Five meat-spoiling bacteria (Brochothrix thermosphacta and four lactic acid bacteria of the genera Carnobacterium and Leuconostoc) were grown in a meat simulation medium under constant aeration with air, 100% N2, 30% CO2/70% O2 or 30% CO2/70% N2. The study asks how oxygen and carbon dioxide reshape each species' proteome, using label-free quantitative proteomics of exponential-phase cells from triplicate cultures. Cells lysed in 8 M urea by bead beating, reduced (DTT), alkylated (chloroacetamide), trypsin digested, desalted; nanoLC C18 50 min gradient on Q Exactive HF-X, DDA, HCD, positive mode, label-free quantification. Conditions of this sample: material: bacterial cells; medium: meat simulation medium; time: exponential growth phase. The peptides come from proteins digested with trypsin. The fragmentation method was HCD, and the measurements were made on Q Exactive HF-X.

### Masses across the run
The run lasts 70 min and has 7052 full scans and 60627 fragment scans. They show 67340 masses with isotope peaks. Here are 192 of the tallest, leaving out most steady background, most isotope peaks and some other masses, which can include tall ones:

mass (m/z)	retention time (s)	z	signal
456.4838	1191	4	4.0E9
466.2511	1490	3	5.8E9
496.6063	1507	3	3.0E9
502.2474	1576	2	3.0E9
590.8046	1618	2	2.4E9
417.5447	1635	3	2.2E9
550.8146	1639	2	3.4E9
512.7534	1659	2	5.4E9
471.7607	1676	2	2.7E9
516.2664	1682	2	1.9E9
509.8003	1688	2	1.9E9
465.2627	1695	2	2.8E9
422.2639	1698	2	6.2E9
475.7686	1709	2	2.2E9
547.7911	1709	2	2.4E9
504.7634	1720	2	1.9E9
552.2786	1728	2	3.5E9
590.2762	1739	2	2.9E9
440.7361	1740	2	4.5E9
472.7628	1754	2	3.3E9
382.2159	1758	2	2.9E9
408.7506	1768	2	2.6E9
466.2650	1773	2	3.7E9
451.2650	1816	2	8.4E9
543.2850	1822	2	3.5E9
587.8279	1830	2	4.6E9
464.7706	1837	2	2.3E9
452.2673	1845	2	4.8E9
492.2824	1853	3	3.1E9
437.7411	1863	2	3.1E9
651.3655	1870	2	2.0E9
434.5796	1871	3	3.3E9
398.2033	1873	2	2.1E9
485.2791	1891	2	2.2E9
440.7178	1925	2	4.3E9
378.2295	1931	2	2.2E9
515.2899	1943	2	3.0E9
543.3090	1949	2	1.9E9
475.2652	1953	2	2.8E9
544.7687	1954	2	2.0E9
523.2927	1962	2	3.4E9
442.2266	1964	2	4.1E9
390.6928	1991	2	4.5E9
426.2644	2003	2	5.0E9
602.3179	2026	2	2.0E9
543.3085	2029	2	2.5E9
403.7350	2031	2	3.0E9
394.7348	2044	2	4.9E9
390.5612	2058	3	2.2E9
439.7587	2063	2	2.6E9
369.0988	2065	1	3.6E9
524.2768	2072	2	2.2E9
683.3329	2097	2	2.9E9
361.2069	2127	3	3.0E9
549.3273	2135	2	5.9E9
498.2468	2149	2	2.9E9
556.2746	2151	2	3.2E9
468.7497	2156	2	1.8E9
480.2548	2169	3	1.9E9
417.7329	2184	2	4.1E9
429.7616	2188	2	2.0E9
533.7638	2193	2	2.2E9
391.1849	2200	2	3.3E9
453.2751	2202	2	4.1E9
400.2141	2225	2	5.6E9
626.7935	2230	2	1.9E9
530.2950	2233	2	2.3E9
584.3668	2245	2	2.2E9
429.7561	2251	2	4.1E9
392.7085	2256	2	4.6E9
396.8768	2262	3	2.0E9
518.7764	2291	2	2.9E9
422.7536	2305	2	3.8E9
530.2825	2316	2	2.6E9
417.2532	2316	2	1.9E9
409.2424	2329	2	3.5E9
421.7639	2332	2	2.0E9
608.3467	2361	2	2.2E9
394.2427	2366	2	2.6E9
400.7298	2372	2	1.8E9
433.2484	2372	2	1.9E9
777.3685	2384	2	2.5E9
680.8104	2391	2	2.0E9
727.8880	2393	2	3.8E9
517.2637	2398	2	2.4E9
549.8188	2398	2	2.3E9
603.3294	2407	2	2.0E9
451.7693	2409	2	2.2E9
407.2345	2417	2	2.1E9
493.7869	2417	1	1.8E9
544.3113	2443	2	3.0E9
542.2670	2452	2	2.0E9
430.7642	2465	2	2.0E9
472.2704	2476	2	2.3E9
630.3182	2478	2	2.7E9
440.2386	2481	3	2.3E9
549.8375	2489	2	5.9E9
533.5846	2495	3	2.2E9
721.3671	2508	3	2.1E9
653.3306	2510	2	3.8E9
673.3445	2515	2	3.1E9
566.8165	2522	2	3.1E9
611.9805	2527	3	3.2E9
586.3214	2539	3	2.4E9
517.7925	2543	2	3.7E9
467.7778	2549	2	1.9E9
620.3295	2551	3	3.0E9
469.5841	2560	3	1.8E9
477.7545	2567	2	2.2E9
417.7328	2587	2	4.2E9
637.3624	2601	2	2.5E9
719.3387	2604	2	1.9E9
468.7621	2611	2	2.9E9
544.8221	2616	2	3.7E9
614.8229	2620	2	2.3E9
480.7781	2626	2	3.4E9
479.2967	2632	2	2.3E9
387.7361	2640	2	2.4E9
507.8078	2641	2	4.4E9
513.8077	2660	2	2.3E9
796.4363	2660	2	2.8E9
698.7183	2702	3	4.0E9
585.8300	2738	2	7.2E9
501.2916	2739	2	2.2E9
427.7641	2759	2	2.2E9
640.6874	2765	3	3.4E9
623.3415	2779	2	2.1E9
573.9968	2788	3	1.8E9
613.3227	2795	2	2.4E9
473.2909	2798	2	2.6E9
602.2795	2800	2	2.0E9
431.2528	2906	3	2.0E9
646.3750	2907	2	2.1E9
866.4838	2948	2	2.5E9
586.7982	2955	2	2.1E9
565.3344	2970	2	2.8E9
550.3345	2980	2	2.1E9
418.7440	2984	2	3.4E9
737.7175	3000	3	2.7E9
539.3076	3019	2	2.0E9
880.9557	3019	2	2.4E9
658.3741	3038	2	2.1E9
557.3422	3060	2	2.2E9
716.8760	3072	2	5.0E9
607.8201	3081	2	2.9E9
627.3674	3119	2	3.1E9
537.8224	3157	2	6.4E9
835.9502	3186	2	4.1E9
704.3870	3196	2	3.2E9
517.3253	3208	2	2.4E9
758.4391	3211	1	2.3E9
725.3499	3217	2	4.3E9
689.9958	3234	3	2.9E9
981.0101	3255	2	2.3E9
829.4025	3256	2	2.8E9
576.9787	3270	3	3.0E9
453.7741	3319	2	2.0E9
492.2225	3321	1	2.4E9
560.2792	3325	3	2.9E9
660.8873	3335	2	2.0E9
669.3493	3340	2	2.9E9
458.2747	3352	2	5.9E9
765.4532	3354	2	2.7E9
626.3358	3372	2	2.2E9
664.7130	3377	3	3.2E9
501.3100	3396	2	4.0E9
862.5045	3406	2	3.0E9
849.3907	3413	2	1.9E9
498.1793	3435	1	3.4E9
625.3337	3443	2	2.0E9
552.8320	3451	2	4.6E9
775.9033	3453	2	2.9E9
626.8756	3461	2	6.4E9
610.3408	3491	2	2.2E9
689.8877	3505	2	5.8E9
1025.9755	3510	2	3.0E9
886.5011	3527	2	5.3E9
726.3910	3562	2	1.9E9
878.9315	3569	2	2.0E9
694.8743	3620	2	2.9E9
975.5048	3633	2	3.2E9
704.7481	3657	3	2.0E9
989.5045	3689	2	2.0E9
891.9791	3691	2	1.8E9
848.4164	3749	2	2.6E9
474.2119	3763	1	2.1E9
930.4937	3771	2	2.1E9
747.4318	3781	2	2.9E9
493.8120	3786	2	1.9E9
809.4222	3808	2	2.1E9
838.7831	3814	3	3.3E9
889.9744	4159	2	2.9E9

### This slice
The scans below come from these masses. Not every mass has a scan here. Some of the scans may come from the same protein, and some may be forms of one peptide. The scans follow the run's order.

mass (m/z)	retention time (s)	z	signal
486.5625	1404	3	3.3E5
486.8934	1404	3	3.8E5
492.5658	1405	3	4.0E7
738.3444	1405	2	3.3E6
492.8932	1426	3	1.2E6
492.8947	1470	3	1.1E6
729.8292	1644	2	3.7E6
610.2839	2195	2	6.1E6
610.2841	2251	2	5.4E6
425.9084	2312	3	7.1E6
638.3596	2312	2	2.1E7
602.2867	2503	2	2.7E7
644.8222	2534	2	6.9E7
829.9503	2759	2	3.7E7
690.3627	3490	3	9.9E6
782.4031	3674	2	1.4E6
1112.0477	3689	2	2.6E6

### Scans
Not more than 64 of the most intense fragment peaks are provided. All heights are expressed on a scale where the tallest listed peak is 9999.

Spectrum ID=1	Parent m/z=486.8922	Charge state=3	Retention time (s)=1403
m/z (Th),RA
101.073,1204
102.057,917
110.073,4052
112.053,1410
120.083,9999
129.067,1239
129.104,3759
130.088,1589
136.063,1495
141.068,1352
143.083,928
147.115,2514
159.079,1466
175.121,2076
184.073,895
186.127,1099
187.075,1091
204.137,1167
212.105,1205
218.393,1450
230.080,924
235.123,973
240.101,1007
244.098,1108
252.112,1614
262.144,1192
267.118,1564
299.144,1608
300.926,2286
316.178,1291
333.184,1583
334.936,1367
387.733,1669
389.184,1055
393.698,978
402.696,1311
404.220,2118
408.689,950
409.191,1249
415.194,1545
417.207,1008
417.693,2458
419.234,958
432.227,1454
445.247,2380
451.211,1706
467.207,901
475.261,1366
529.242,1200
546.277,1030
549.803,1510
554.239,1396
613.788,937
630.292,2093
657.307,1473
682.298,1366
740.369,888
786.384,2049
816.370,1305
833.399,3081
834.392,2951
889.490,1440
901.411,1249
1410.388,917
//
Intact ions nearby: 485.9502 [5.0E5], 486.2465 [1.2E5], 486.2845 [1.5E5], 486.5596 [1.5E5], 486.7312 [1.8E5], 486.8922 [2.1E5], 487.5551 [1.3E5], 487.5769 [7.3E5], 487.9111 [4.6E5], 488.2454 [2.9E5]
Candidates:
1. TNHNSAGFTN(-nh3)QER [0.55]
2. TNHNSAGFTNQ(-nh3)ER [0.15]
The doubt is over which residue is modified.
Protein: Exodeoxyribonuclease III (xth, A0AB35G034), if the peptide is right
Peak identities under the best match: 101.073 imm. Q | 102.057 imm. E | 110.073 imm. H | 120.083 imm. F | 175.121 y(1) | 389.184 y(6)^2 | 408.689 y(7)-H2O^2 | 415.194 y(3)-NH3 | 417.693 y(7)^2 | 432.227 y(3) | 467.207 b(4) | 529.242 y(4) | 554.239 b(5) | 630.292 y(5) | 682.298 b(7) | 816.370 y(7)-H2O | 834.392 y(7)

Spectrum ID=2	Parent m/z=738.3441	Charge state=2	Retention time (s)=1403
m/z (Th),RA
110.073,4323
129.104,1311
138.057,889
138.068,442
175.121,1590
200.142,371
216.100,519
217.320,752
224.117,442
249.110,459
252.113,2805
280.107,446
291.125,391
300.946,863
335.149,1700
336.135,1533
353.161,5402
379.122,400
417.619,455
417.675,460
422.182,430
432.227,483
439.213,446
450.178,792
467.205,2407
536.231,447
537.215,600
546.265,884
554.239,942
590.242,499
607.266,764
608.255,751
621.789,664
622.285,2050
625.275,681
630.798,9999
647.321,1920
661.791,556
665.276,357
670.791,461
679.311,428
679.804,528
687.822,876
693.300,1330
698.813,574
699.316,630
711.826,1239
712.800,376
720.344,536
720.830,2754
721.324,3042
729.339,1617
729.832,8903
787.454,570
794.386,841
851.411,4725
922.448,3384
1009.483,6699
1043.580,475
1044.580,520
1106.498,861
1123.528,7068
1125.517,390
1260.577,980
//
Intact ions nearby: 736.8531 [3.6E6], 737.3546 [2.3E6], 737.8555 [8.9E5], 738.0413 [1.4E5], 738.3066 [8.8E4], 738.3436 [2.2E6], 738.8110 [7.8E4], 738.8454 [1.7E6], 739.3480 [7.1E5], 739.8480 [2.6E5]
Candidates:
1. TNHNSAGFTNQER [0.99]
Protein: Exodeoxyribonuclease III (xth, A0AB35G034)
Peak identities: 110.073 imm. H | 175.121 y(1) | 216.100 b(2) | 224.117 internal-NH-CO | 252.113 internal-NH | 335.149 b(3)-H2O | 336.135 b(3)-NH3 | 353.161 b(3) | 432.227 y(3) | 439.213 a(4) | 450.178 b(4)-NH3 | 467.205 b(4) | 536.231 b(5)-H2O | 537.215 b(5)-NH3 | 546.265 y(4) | 554.239 b(5) | 607.266 b(6)-H2O | 608.255 b(6)-NH3 | 621.789 y(11)-H2O^2 | 622.285 y(11)-NH3^2 | 625.275 b(6) | 630.798 y(11)^2 | 647.321 y(5) | 665.276 b(7)-NH3 | 679.311 y(12)-NH3^2 | 687.822 y(12)^2 | 729.339 p-H2O^2 | 729.832 p-NH3^2 | 794.386 y(6) | 851.411 y(7) | 922.448 y(8) | 1009.483 y(9) | 1106.498 y(10)-NH3 | 1123.528 y(10) | 1260.577 y(11)

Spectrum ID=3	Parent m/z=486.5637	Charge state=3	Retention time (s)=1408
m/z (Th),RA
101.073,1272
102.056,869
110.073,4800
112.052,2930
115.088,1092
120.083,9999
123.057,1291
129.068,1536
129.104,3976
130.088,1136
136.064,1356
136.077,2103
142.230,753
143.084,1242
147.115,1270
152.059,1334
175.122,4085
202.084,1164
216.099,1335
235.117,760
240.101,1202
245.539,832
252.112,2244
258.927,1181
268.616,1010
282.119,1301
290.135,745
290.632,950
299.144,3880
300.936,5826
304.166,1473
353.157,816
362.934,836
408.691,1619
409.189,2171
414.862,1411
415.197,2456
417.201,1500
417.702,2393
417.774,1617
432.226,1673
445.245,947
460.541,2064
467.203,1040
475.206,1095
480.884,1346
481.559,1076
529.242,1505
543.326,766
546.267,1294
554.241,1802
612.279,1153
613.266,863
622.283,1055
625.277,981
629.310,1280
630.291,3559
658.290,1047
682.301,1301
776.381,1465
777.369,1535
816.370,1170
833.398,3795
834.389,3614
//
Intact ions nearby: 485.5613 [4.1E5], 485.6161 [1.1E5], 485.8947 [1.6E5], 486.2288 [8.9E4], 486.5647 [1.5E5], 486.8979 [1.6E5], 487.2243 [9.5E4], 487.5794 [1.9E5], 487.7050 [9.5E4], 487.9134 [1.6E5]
Against scan 2, this peptide measures about 18.00 Da lighter. Shared peaks include that scan's b(2), b(3), b(4), b(5), b(6), y(1), y(3) and y(4). Shifted by that mass: that scan's y(5) to 629.310, y(6) to 776.381, y(7) to 833.398.
Candidates:
1. TNHNSAGFT(-h2o)NQER [0.90]
Protein: Exodeoxyribonuclease III (xth, A0AB35G034)
Peak identities: 101.073 imm. Q | 102.056 imm. E | 110.073 imm. H | 120.083 imm. F | 129.068 internal-AG | 175.122 y(1) | 202.084 internal-NS | 216.099 b(2) | 252.112 internal-NH | 268.616 b(5)-H2O^2 | 304.166 y(2) | 353.157 b(3) | 408.691 y(7)-NH3^2 | 414.862 y(11)^3 | 415.197 y(3)-NH3 | 417.201 y(7)^2 | 432.226 y(3) | 467.203 b(4) | 480.884 p-NH3^3 | 529.242 y(4)-NH3 | 546.267 y(4) | 554.241 b(5) | 612.279 y(5)-NH3 | 613.266 y(11)-NH3^2 | 625.277 b(6) | 629.310 y(5) | 682.301 b(7) | 776.381 y(6) | 816.370 y(7)-NH3 | 833.398 y(7)

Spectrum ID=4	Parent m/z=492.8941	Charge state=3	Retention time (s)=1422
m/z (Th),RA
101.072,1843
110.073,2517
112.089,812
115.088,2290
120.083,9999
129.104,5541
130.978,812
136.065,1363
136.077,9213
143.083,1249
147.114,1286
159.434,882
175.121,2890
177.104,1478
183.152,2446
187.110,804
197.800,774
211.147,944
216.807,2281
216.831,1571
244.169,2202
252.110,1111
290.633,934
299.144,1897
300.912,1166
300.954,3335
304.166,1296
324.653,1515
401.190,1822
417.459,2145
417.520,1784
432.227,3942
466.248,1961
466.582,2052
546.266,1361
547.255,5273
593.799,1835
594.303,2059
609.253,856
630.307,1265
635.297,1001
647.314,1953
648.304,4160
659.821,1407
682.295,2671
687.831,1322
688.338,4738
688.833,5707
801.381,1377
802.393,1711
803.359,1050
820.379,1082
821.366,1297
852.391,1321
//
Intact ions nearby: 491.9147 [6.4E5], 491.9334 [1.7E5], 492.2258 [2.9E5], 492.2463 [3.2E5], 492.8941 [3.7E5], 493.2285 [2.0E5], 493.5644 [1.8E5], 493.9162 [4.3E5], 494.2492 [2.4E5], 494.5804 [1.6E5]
Compared with scan 2, this peptide measures about 0.99 Da heavier. The peaks in common include that scan's y(1) and y(3). Shifted by that mass: scan 2's y(4) to 547.255, y(5) to 648.304, y(7) to 852.391.
Candidates:
1. TNHNSAGFTN(deam)QER [0.98]
Protein: Exodeoxyribonuclease III (xth, A0AB35G034)
Peak identities: 101.072 imm. Q | 110.073 imm. H | 112.089 imm. R-NH3 | 120.083 imm. F | 175.121 y(1) | 304.166 y(2) | 324.653 y(5)^2 | 432.227 y(3) | 547.255 y(4) | 648.304 y(5) | 682.295 b(7) | 852.391 y(7)

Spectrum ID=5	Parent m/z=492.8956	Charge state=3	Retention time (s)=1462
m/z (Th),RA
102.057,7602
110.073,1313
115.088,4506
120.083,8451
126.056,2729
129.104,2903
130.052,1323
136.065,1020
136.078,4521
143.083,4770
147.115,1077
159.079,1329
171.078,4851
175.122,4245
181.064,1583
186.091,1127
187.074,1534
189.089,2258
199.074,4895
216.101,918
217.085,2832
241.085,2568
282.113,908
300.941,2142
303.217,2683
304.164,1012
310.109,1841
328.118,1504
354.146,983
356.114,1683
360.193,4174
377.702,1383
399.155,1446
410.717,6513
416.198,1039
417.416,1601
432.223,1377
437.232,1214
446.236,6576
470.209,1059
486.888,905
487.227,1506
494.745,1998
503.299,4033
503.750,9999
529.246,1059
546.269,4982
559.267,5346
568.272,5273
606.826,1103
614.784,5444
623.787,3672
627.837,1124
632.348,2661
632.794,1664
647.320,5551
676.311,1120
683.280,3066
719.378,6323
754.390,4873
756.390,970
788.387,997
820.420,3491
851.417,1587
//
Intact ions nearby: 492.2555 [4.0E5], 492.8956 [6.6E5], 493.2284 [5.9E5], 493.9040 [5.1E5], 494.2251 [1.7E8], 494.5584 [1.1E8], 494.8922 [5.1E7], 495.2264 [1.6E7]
The same precursor as scan 4. A modification may sit on another residue here, which would move the fragments between the two sites. Recurring here: scan 4's y(1), y(2) and y(3).
Candidates:
1. TN(deam)HNSAGFTNQER [0.85]
2. TNHN(deam)SAGFTNQER [0.10]
The doubt is over which residue is modified.
Protein: Exodeoxyribonuclease III (xth, A0AB35G034)
Peak identities under the best match: 102.057 imm. E | 110.073 imm. H | 120.083 imm. F | 175.122 y(1) | 189.089 a(2) | 199.074 b(2)-H2O | 216.101 internal-SAG | 217.085 b(2) | 304.164 y(2) | 354.146 b(3) | 432.223 y(3) | 486.888 p-H2O^3 | 487.227 p-NH3^3 | 529.246 y(4)-NH3 | 546.269 y(4) | 647.320 y(5) | 683.280 b(7) | 851.417 y(7)

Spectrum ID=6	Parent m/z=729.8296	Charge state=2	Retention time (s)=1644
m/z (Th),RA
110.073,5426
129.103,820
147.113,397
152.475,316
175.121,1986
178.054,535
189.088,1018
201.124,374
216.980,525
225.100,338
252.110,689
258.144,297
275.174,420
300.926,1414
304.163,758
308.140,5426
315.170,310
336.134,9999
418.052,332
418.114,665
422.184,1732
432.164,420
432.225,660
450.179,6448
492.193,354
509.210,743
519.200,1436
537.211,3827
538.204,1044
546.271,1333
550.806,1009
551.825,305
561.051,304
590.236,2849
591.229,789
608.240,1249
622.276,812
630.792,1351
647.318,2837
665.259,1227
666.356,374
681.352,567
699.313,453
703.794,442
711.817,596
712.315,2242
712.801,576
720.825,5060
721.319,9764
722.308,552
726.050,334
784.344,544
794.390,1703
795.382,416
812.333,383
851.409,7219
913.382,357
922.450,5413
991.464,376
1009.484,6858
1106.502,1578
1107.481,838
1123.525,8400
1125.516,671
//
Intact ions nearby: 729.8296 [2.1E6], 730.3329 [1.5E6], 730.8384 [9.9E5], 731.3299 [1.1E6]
Relative to scan 2, this peptide measures about 17.03 Da lighter. The peaks in common include that scan's y(4), y(5), y(6), y(7), y(8), y(9), y(10) and y(11)^2. Moved by the same mass: that scan's b(3) to 336.134, b(4) to 450.179, b(5) to 537.211, b(6) to 608.240.
Candidates:
1. TN(-nh3)HNSAGFTNQER [0.70]
Protein: Exodeoxyribonuclease III (xth, A0AB35G034), if the peptide is right
Peak identities: 110.073 imm. H | 175.121 y(1) | 252.110 internal-HN | 304.163 y(2) | 308.140 a(3) | 336.134 b(3) | 422.184 a(4) | 432.164 b(4)-H2O | 432.225 y(3) | 450.179 b(4) | 519.200 b(5)-H2O | 537.211 b(5) | 546.271 y(4) | 590.236 b(6)-H2O | 591.229 b(6)-NH3 | 608.240 b(6) | 622.276 y(11)-NH3^2 | 630.792 y(11)^2 | 647.318 y(5) | 720.825 p-H2O^2 | 721.319 p-NH3^2 | 784.344 a(8) | 794.390 y(6) | 812.333 b(8) | 851.409 y(7) | 913.382 b(9) | 922.450 y(8) | 991.464 y(9)-H2O | 1009.484 y(9) | 1106.502 y(10)-NH3 | 1123.525 y(10)

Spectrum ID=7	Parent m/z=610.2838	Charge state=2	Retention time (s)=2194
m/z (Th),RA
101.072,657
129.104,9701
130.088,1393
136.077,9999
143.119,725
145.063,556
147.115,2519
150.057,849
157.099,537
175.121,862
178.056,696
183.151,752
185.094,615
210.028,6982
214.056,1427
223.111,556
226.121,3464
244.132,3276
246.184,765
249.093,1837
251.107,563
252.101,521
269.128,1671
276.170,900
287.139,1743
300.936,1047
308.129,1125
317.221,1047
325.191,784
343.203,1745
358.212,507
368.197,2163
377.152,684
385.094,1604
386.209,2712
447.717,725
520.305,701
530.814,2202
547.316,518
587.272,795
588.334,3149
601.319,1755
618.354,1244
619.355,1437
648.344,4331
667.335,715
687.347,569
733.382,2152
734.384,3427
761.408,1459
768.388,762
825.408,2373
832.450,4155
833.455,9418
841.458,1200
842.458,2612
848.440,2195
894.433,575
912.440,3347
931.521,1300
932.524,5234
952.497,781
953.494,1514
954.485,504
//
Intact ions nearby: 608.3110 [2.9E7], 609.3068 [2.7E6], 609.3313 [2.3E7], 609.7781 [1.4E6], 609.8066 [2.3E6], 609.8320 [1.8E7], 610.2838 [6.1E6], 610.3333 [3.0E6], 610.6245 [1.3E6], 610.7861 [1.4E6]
Candidates:
1. SGYSGTM(ox)MLTR [0.80]
2. SGYSGTMM(ox)LTR [0.20]
The doubt is over which residue is modified.
Protein: Exodeoxyribonuclease III (xth, A0AB35G034)
Peak identities under the best match: 136.077 imm. Y | 145.063 b(2) | 175.121 y(1) | 276.170 y(2) | 308.129 b(3) | 377.152 b(4)-H2O | 447.717 y(8)-H2O^2 | 520.305 y(4) | 667.335 y(5) | 761.408 y(7)-CH4SO | 768.388 y(6) | 825.408 y(7) | 848.440 y(8)-CH4SO | 894.433 y(8)-H2O | 912.440 y(8)

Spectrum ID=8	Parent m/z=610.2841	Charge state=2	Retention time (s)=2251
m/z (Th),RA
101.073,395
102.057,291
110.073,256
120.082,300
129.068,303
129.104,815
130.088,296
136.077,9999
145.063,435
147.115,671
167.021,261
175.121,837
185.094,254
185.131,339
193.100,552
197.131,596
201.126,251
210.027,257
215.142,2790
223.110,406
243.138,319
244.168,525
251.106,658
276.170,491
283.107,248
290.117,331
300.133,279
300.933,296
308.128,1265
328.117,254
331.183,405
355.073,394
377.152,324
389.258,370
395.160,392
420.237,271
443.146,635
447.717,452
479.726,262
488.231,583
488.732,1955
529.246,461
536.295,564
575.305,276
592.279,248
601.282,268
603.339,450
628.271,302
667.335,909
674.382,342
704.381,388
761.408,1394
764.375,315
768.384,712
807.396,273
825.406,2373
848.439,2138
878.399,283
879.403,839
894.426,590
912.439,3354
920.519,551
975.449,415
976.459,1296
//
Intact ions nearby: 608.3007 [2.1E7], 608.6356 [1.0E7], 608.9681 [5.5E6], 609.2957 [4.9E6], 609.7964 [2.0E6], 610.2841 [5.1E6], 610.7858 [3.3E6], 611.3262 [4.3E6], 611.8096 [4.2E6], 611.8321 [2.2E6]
Candidates:
1. SGYSGTMM(ox)LTR [0.95]
Protein: Exodeoxyribonuclease III (xth, A0AB35G034)
Peak identities: 136.077 imm. Y | 145.063 b(2) | 175.121 y(1) | 197.131 internal-LT-H2O | 215.142 internal-LT | 223.110 internal-YS-CO | 251.106 internal-YS | 276.170 y(2) | 290.117 b(3)-H2O | 308.128 b(3) | 377.152 b(4)-H2O | 389.258 y(3) | 395.160 b(4) | 447.717 y(8)-H2O^2 | 529.246 y(9)-H2O^2 | 536.295 y(4) | 601.282 p-H2O^2 | 603.339 y(5)-CH4SO | 667.335 y(5) | 704.381 y(6)-CH4SO | 761.408 y(7)-CH4SO | 768.384 y(6) | 807.396 y(7)-H2O | 825.406 y(7) | 848.439 y(8)-CH4SO | 894.426 y(8)-H2O | 912.439 y(8)

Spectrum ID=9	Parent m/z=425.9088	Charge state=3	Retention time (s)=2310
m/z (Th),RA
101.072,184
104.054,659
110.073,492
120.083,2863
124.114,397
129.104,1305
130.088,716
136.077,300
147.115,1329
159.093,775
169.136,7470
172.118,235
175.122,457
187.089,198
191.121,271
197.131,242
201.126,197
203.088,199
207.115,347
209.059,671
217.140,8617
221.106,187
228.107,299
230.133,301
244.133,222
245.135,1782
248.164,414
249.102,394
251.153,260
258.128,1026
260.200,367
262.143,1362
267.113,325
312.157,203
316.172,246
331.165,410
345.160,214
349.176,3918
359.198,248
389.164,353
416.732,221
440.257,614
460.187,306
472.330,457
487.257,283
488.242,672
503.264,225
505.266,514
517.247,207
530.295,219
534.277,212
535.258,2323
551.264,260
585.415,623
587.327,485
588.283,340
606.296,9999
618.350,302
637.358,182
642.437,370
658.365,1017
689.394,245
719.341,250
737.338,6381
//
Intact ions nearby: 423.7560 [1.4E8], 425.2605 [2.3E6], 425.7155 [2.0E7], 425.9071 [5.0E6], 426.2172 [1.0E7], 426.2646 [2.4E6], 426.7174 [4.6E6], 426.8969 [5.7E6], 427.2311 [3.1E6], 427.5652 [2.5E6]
Candidates:
1. KPDVFAIQETK [0.90]
Protein: Exodeoxyribonuclease III (xth, A0AB35G034)
Peak identities: 101.072 imm. Q | 120.083 imm. F | 129.104 y(1)-H2O | 130.088 y(1)-NH3 | 147.115 y(1) | 244.133 y(4)-H2O^2 | 248.164 y(2) | 359.198 y(3)-H2O | 440.257 b(4) | 487.257 y(4)-H2O | 488.242 y(4)-NH3 | 505.266 y(4) | 587.327 b(5) | 618.350 y(5) | 658.365 b(6) | 689.394 y(6)
Probably co-isolated: IMAWSDK, charge 2, m/z 425.72; its peaks: 245.135 b(2) | 262.143 y(2) | 316.172 b(3) | 349.176 y(3) | 535.258 y(4) | 606.296 y(5) | 737.338 y(6)

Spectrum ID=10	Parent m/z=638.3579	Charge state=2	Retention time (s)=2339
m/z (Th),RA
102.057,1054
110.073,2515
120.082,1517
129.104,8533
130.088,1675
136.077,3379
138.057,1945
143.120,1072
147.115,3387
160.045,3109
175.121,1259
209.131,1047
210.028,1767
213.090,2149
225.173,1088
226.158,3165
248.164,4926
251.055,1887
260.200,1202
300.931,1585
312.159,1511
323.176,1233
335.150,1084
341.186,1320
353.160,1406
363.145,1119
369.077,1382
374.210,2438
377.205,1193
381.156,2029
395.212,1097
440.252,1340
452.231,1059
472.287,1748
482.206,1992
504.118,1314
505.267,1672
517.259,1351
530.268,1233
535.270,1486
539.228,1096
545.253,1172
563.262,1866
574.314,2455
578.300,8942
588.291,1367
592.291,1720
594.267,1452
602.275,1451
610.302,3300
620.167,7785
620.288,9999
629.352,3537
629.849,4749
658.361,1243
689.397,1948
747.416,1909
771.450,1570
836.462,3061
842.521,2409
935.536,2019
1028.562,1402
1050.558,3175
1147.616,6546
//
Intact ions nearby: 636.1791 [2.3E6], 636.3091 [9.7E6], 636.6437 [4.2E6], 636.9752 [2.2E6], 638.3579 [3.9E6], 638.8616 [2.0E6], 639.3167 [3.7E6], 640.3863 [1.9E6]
Same neutral mass as scan 9, at another charge and at about the same time. Shared peaks include scan 9's b(4), b(6), y(1), y(2), y(4) and y(6).
Candidates:
1. KPDVFAIQETK [0.99]
Protein: Exodeoxyribonuclease III (xth, A0AB35G034)
Peak identities: 102.057 imm. E | 120.082 imm. F | 129.104 y(1)-H2O | 130.088 y(1)-NH3 | 147.115 y(1) | 209.131 b(2)-NH3 | 226.158 b(2) | 248.164 y(2) | 312.159 internal-PDV | 323.176 b(3)-H2O | 341.186 b(3) | 377.205 y(3) | 440.252 b(4) | 505.267 y(4) | 530.268 internal-PDVFA | 574.314 y(10)^2 | 629.352 p-H2O^2 | 629.849 p-NH3^2 | 658.361 b(6) | 689.397 y(6) | 771.450 b(7) | 836.462 y(7) | 935.536 y(8) | 1028.562 b(9) | 1050.558 y(9) | 1147.616 y(10)

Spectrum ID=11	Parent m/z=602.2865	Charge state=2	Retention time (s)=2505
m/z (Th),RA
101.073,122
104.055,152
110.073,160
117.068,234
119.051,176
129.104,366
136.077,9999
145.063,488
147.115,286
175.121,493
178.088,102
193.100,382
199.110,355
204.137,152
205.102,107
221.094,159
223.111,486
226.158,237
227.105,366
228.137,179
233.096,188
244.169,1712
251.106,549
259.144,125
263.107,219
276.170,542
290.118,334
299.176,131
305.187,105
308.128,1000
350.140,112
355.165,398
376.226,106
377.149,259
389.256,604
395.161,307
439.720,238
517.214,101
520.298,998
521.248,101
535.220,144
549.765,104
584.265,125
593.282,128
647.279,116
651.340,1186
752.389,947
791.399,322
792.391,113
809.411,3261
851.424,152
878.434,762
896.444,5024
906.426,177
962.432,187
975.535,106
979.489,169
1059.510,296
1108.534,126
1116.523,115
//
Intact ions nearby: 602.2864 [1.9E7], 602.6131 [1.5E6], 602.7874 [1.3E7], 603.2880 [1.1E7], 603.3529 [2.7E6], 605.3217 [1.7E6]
Compared with scan 8, the neutral mass is about 16.00 Da lighter. Recurring here: that scan's b(2), b(3), b(4), y(1), y(2) and y(3). Moved by the same mass: that scan's y(4) to 520.298, y(5) to 651.340, y(6) to 752.389, y(7) to 809.411, y(8) to 896.444.
Candidates:
1. SGYSGTMMLTR [0.99]
Protein: Exodeoxyribonuclease III (xth, A0AB35G034)
Peak identities: 104.055 imm. M | 117.068 a(2) | 136.077 imm. Y | 145.063 b(2) | 175.121 y(1) | 193.100 internal-GY-CO | 205.102 internal-TM-CO | 221.094 internal-GY | 223.111 internal-YS-CO | 233.096 internal-TM | 251.106 internal-YS | 259.144 y(2)-NH3 | 276.170 y(2) | 290.118 b(3)-H2O | 308.128 b(3) | 377.149 b(4)-H2O | 389.256 y(3) | 395.161 b(4) | 439.720 y(8)-H2O^2 | 520.298 y(4) | 521.248 y(9)-H2O^2 | 535.220 b(6)-H2O | 549.765 y(10)-H2O^2 | 593.282 p-H2O^2 | 651.340 y(5) | 752.389 y(6) | 791.399 y(7)-H2O | 792.391 y(7)-NH3 | 809.411 y(7) | 878.434 y(8)-H2O | 896.444 y(8) | 1059.510 y(9) | 1116.523 y(10)

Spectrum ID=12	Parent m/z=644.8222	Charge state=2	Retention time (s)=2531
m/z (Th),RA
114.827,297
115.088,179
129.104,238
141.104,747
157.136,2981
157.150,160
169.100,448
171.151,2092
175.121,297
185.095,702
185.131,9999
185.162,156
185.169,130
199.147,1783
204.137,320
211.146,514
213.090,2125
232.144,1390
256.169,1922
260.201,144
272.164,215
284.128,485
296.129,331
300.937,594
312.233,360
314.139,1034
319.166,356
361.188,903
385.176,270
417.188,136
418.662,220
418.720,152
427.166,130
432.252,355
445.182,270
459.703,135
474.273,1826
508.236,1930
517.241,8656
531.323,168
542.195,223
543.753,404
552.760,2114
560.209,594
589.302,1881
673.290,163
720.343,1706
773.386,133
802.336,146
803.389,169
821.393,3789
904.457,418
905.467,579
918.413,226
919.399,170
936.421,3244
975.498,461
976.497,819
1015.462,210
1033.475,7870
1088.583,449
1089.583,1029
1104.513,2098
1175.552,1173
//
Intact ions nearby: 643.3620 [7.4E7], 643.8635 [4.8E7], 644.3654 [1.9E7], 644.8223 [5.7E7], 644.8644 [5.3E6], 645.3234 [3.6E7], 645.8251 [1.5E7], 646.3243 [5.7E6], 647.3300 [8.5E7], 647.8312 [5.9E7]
Candidates:
1. IAAPDTMDIEGR [0.99]
Protein: Exodeoxyribonuclease III (xth, A0AB35G034)
Peak identities: 141.104 internal-AP-CO | 157.136 a(2) | 169.100 internal-AP | 175.121 y(1) | 185.095 internal-PD-CO | 185.131 b(2) | 213.090 internal-PD | 232.144 y(2) | 256.169 b(3) | 284.128 internal-APD | 296.129 internal-PDT-H2O | 314.139 internal-PDT | 361.188 y(3) | 385.176 internal-APDT | 445.182 internal-PDTM | 474.273 y(4) | 508.236 y(9)-H2O^2 | 517.241 y(9)^2 | 543.753 y(10)-H2O^2 | 552.760 y(10)^2 | 560.209 internal-PDTMD | 589.302 y(5) | 673.290 internal-PDTMDI | 720.343 y(6) | 803.389 y(7)-H2O | 821.393 y(7) | 918.413 y(8)-H2O | 919.399 y(8)-NH3 | 936.421 y(8) | 1015.462 y(9)-H2O | 1033.475 y(9) | 1104.513 y(10) | 1175.552 y(11)
Probably co-isolated: VVLANEEVIDGK, charge 2, m/z 643.36; its peaks: 199.147 b(2) | 204.137 y(2) | 312.233 b(3) | 319.166 y(3) | 432.252 y(4) | 531.323 y(5)

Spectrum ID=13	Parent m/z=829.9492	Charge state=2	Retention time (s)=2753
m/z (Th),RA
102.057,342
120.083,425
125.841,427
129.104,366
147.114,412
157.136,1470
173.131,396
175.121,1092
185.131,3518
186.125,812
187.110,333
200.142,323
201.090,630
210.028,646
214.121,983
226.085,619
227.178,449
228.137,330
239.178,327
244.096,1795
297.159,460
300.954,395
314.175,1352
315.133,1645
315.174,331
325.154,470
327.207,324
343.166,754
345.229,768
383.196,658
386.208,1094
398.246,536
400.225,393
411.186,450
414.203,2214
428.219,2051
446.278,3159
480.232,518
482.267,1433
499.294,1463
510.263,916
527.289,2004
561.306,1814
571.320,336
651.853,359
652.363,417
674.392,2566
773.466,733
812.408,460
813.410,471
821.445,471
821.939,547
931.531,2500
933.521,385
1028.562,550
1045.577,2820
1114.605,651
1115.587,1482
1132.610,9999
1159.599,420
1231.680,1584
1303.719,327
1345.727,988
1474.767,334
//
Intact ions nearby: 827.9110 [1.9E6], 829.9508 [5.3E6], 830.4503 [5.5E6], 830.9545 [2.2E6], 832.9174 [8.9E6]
Candidates:
1. IAENVSNTGVLDTGLR [0.99]
Protein: Exodeoxyribonuclease III (xth, A0AB35G034)
Peak identities: 102.057 imm. E | 157.136 a(2) | 175.121 y(1) | 185.131 b(2) | 186.125 internal-NV-CO | 187.110 internal-VS | 201.090 internal-AE | 214.121 internal-NV | 226.085 internal-EN-H2O | 244.096 internal-EN | 314.175 b(3) | 315.133 internal-AEN | 325.154 internal-ENV-H2O | 343.166 internal-ENV | 345.229 y(3) | 400.225 a(4) | 414.203 internal-AENV | 428.219 b(4) | 446.278 y(4) | 499.294 a(5) | 510.263 b(5)-NH3 | 527.289 b(5) | 561.306 y(5) | 674.392 y(6) | 773.466 y(7) | 931.531 y(9) | 1045.577 y(10) | 1114.605 y(11)-H2O | 1115.587 y(11)-NH3 | 1132.610 y(11) | 1231.680 y(12) | 1345.727 y(13) | 1474.767 y(14)

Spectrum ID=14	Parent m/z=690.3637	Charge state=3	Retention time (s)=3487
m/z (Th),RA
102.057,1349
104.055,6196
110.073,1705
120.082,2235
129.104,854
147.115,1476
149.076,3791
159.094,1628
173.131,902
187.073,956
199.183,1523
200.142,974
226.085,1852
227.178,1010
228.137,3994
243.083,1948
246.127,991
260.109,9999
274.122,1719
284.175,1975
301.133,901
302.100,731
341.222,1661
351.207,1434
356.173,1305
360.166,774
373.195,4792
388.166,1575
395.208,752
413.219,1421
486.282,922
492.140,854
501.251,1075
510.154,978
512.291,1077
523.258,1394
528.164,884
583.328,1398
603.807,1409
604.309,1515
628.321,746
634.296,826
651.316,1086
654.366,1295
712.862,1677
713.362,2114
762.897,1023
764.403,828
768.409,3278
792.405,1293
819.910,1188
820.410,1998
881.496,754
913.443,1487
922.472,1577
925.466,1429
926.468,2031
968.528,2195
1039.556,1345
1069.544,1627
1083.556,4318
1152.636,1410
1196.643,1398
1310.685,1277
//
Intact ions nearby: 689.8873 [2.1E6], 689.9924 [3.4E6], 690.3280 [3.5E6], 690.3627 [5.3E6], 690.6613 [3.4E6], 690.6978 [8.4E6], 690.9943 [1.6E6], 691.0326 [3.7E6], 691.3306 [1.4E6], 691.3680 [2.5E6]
Candidates:
1. MQLISWNIDSINAAVEHK [0.99]
Protein: Exodeoxyribonuclease III (xth, A0AB35G034)
Peak identities: 102.057 imm. E | 104.055 imm. M | 110.073 imm. H | 129.104 y(1)-H2O | 147.115 y(1) | 159.094 imm. W | 199.183 internal-LI-CO | 200.142 internal-NI-CO | 227.178 internal-LI | 228.137 internal-NI | 243.083 b(2)-NH3 | 246.127 internal-SW-CO | 260.109 b(2) | 274.122 internal-SW | 284.175 y(2) | 301.133 internal-WN | 373.195 b(3) | 388.166 internal-SWN | 395.208 y(3)-H2O | 413.219 y(3) | 486.282 b(4) | 501.251 internal-ISWN | 512.291 y(4) | 583.328 y(5) | 654.366 y(6) | 768.409 y(7) | 792.405 y(14)^2 | 881.496 y(8) | 968.528 y(9) | 1083.556 y(10) | 1196.643 y(11) | 1310.685 y(12)

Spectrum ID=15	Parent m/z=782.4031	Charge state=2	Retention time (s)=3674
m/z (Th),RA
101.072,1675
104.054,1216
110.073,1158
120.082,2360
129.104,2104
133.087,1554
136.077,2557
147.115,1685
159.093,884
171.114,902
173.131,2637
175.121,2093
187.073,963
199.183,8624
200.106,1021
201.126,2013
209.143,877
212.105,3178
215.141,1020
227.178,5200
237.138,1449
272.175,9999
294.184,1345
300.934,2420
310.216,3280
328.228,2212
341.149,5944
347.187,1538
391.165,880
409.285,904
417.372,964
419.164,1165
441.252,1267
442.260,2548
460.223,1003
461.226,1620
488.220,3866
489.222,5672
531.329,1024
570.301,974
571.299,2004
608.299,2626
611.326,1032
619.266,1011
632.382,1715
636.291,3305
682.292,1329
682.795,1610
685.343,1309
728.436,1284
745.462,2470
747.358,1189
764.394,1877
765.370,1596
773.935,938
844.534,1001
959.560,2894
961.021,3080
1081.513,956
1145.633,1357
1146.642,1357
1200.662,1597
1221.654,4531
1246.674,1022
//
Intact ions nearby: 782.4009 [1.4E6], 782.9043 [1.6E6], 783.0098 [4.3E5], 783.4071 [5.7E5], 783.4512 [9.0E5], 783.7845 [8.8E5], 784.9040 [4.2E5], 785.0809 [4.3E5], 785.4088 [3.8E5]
Candidates:
1. GEMTWDVLTTIAAR [0.90]
Protein: Exodeoxyribonuclease III (xth, A0AB35G034)
Peak identities: 104.054 imm. M | 159.093 imm. W | 175.121 y(1) | 187.073 b(2) | 391.165 a(4) | 419.164 b(4) | 531.329 y(5) | 632.382 y(6) | 728.436 y(7)-NH3 | 745.462 y(7) | 844.534 y(8) | 959.560 y(9) | 1145.633 y(10) | 1146.642 y(10) isotope

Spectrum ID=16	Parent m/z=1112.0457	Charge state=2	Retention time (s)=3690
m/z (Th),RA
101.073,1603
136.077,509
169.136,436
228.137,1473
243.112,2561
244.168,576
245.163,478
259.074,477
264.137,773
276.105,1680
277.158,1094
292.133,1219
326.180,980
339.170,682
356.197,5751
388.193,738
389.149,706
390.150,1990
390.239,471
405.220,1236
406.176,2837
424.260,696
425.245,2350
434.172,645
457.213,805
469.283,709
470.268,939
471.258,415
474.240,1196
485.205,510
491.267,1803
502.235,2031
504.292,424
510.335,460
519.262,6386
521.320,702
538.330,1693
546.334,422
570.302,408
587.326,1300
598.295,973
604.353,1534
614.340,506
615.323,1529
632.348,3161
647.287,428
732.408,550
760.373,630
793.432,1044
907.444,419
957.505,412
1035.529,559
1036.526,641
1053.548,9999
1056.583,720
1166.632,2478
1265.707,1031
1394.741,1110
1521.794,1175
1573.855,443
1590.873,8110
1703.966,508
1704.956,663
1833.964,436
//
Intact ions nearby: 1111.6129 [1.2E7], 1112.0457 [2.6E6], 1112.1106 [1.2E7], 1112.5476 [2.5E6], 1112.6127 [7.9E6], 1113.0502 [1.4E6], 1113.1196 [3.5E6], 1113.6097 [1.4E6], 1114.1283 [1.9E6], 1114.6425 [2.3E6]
Candidates:
1. M(ox)QNPNTPEIYTWWAQISK [0.90]
Protein: Exodeoxyribonuclease III (xth, A0AB35G034)
Peak identities: 101.073 imm. Q | 136.077 imm. Y | 276.105 b(2) | 390.150 b(3) | 546.334 y(5) | 732.408 y(6) | 1521.794 y(12)
Probably co-isolated: LNQYLPVEVIPYGSNQLFK, charge 2, m/z 1111.62; its peaks: 228.137 b(2) | 356.197 b(3) | 519.262 b(4) | 632.348 b(5) | 793.432 y(7) | 1053.548 y(9) | 1056.583 b(9) | 1166.632 y(10) | 1265.707 y(11) | 1394.741 y(12) | 1573.855 b(14) | 1590.873 y(14) | 1703.966 y(15)

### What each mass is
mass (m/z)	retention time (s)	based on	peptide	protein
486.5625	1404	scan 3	TNHNSAGFT(-h2o)NQER	xth
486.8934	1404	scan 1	TNHNSAGFTN(-nh3)QER (uncertain)	xth, if the peptide is right
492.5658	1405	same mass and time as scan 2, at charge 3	TNHNSAGFTNQER	xth
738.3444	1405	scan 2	TNHNSAGFTNQER	xth
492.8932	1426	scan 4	TNHNSAGFTN(deam)QER	xth
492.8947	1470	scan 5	TN(deam)HNSAGFTNQER (site uncertain)	xth
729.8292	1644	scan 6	TN(-nh3)HNSAGFTNQER (uncertain)	xth, if the peptide is right
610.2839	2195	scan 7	SGYSGTM(ox)MLTR (site uncertain)	xth
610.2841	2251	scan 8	SGYSGTMM(ox)LTR	xth
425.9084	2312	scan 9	KPDVFAIQETK	xth
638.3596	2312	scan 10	KPDVFAIQETK	xth
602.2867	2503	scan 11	SGYSGTMMLTR	xth
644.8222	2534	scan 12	IAAPDTMDIEGR	xth
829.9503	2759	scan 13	IAENVSNTGVLDTGLR	xth
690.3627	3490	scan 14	MQLISWNIDSINAAVEHK	xth
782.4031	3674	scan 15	GEMTWDVLTTIAAR	xth
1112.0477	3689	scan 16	M(ox)QNPNTPEIYTWWAQISK	xth

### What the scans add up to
- Scans 2, 3, 4, 5, 7, 8, 9, 10, 11, 12, 13, 14, 15 and 16: 8 peptides of Exodeoxyribonuclease III (xth, A0AB35G034). These scans cover residues 1-18, 22-46, 78-88, 99-110, 179-191, 208-225 and 245-260 of its 272 residues. Scans 1 and 6 may belong here too.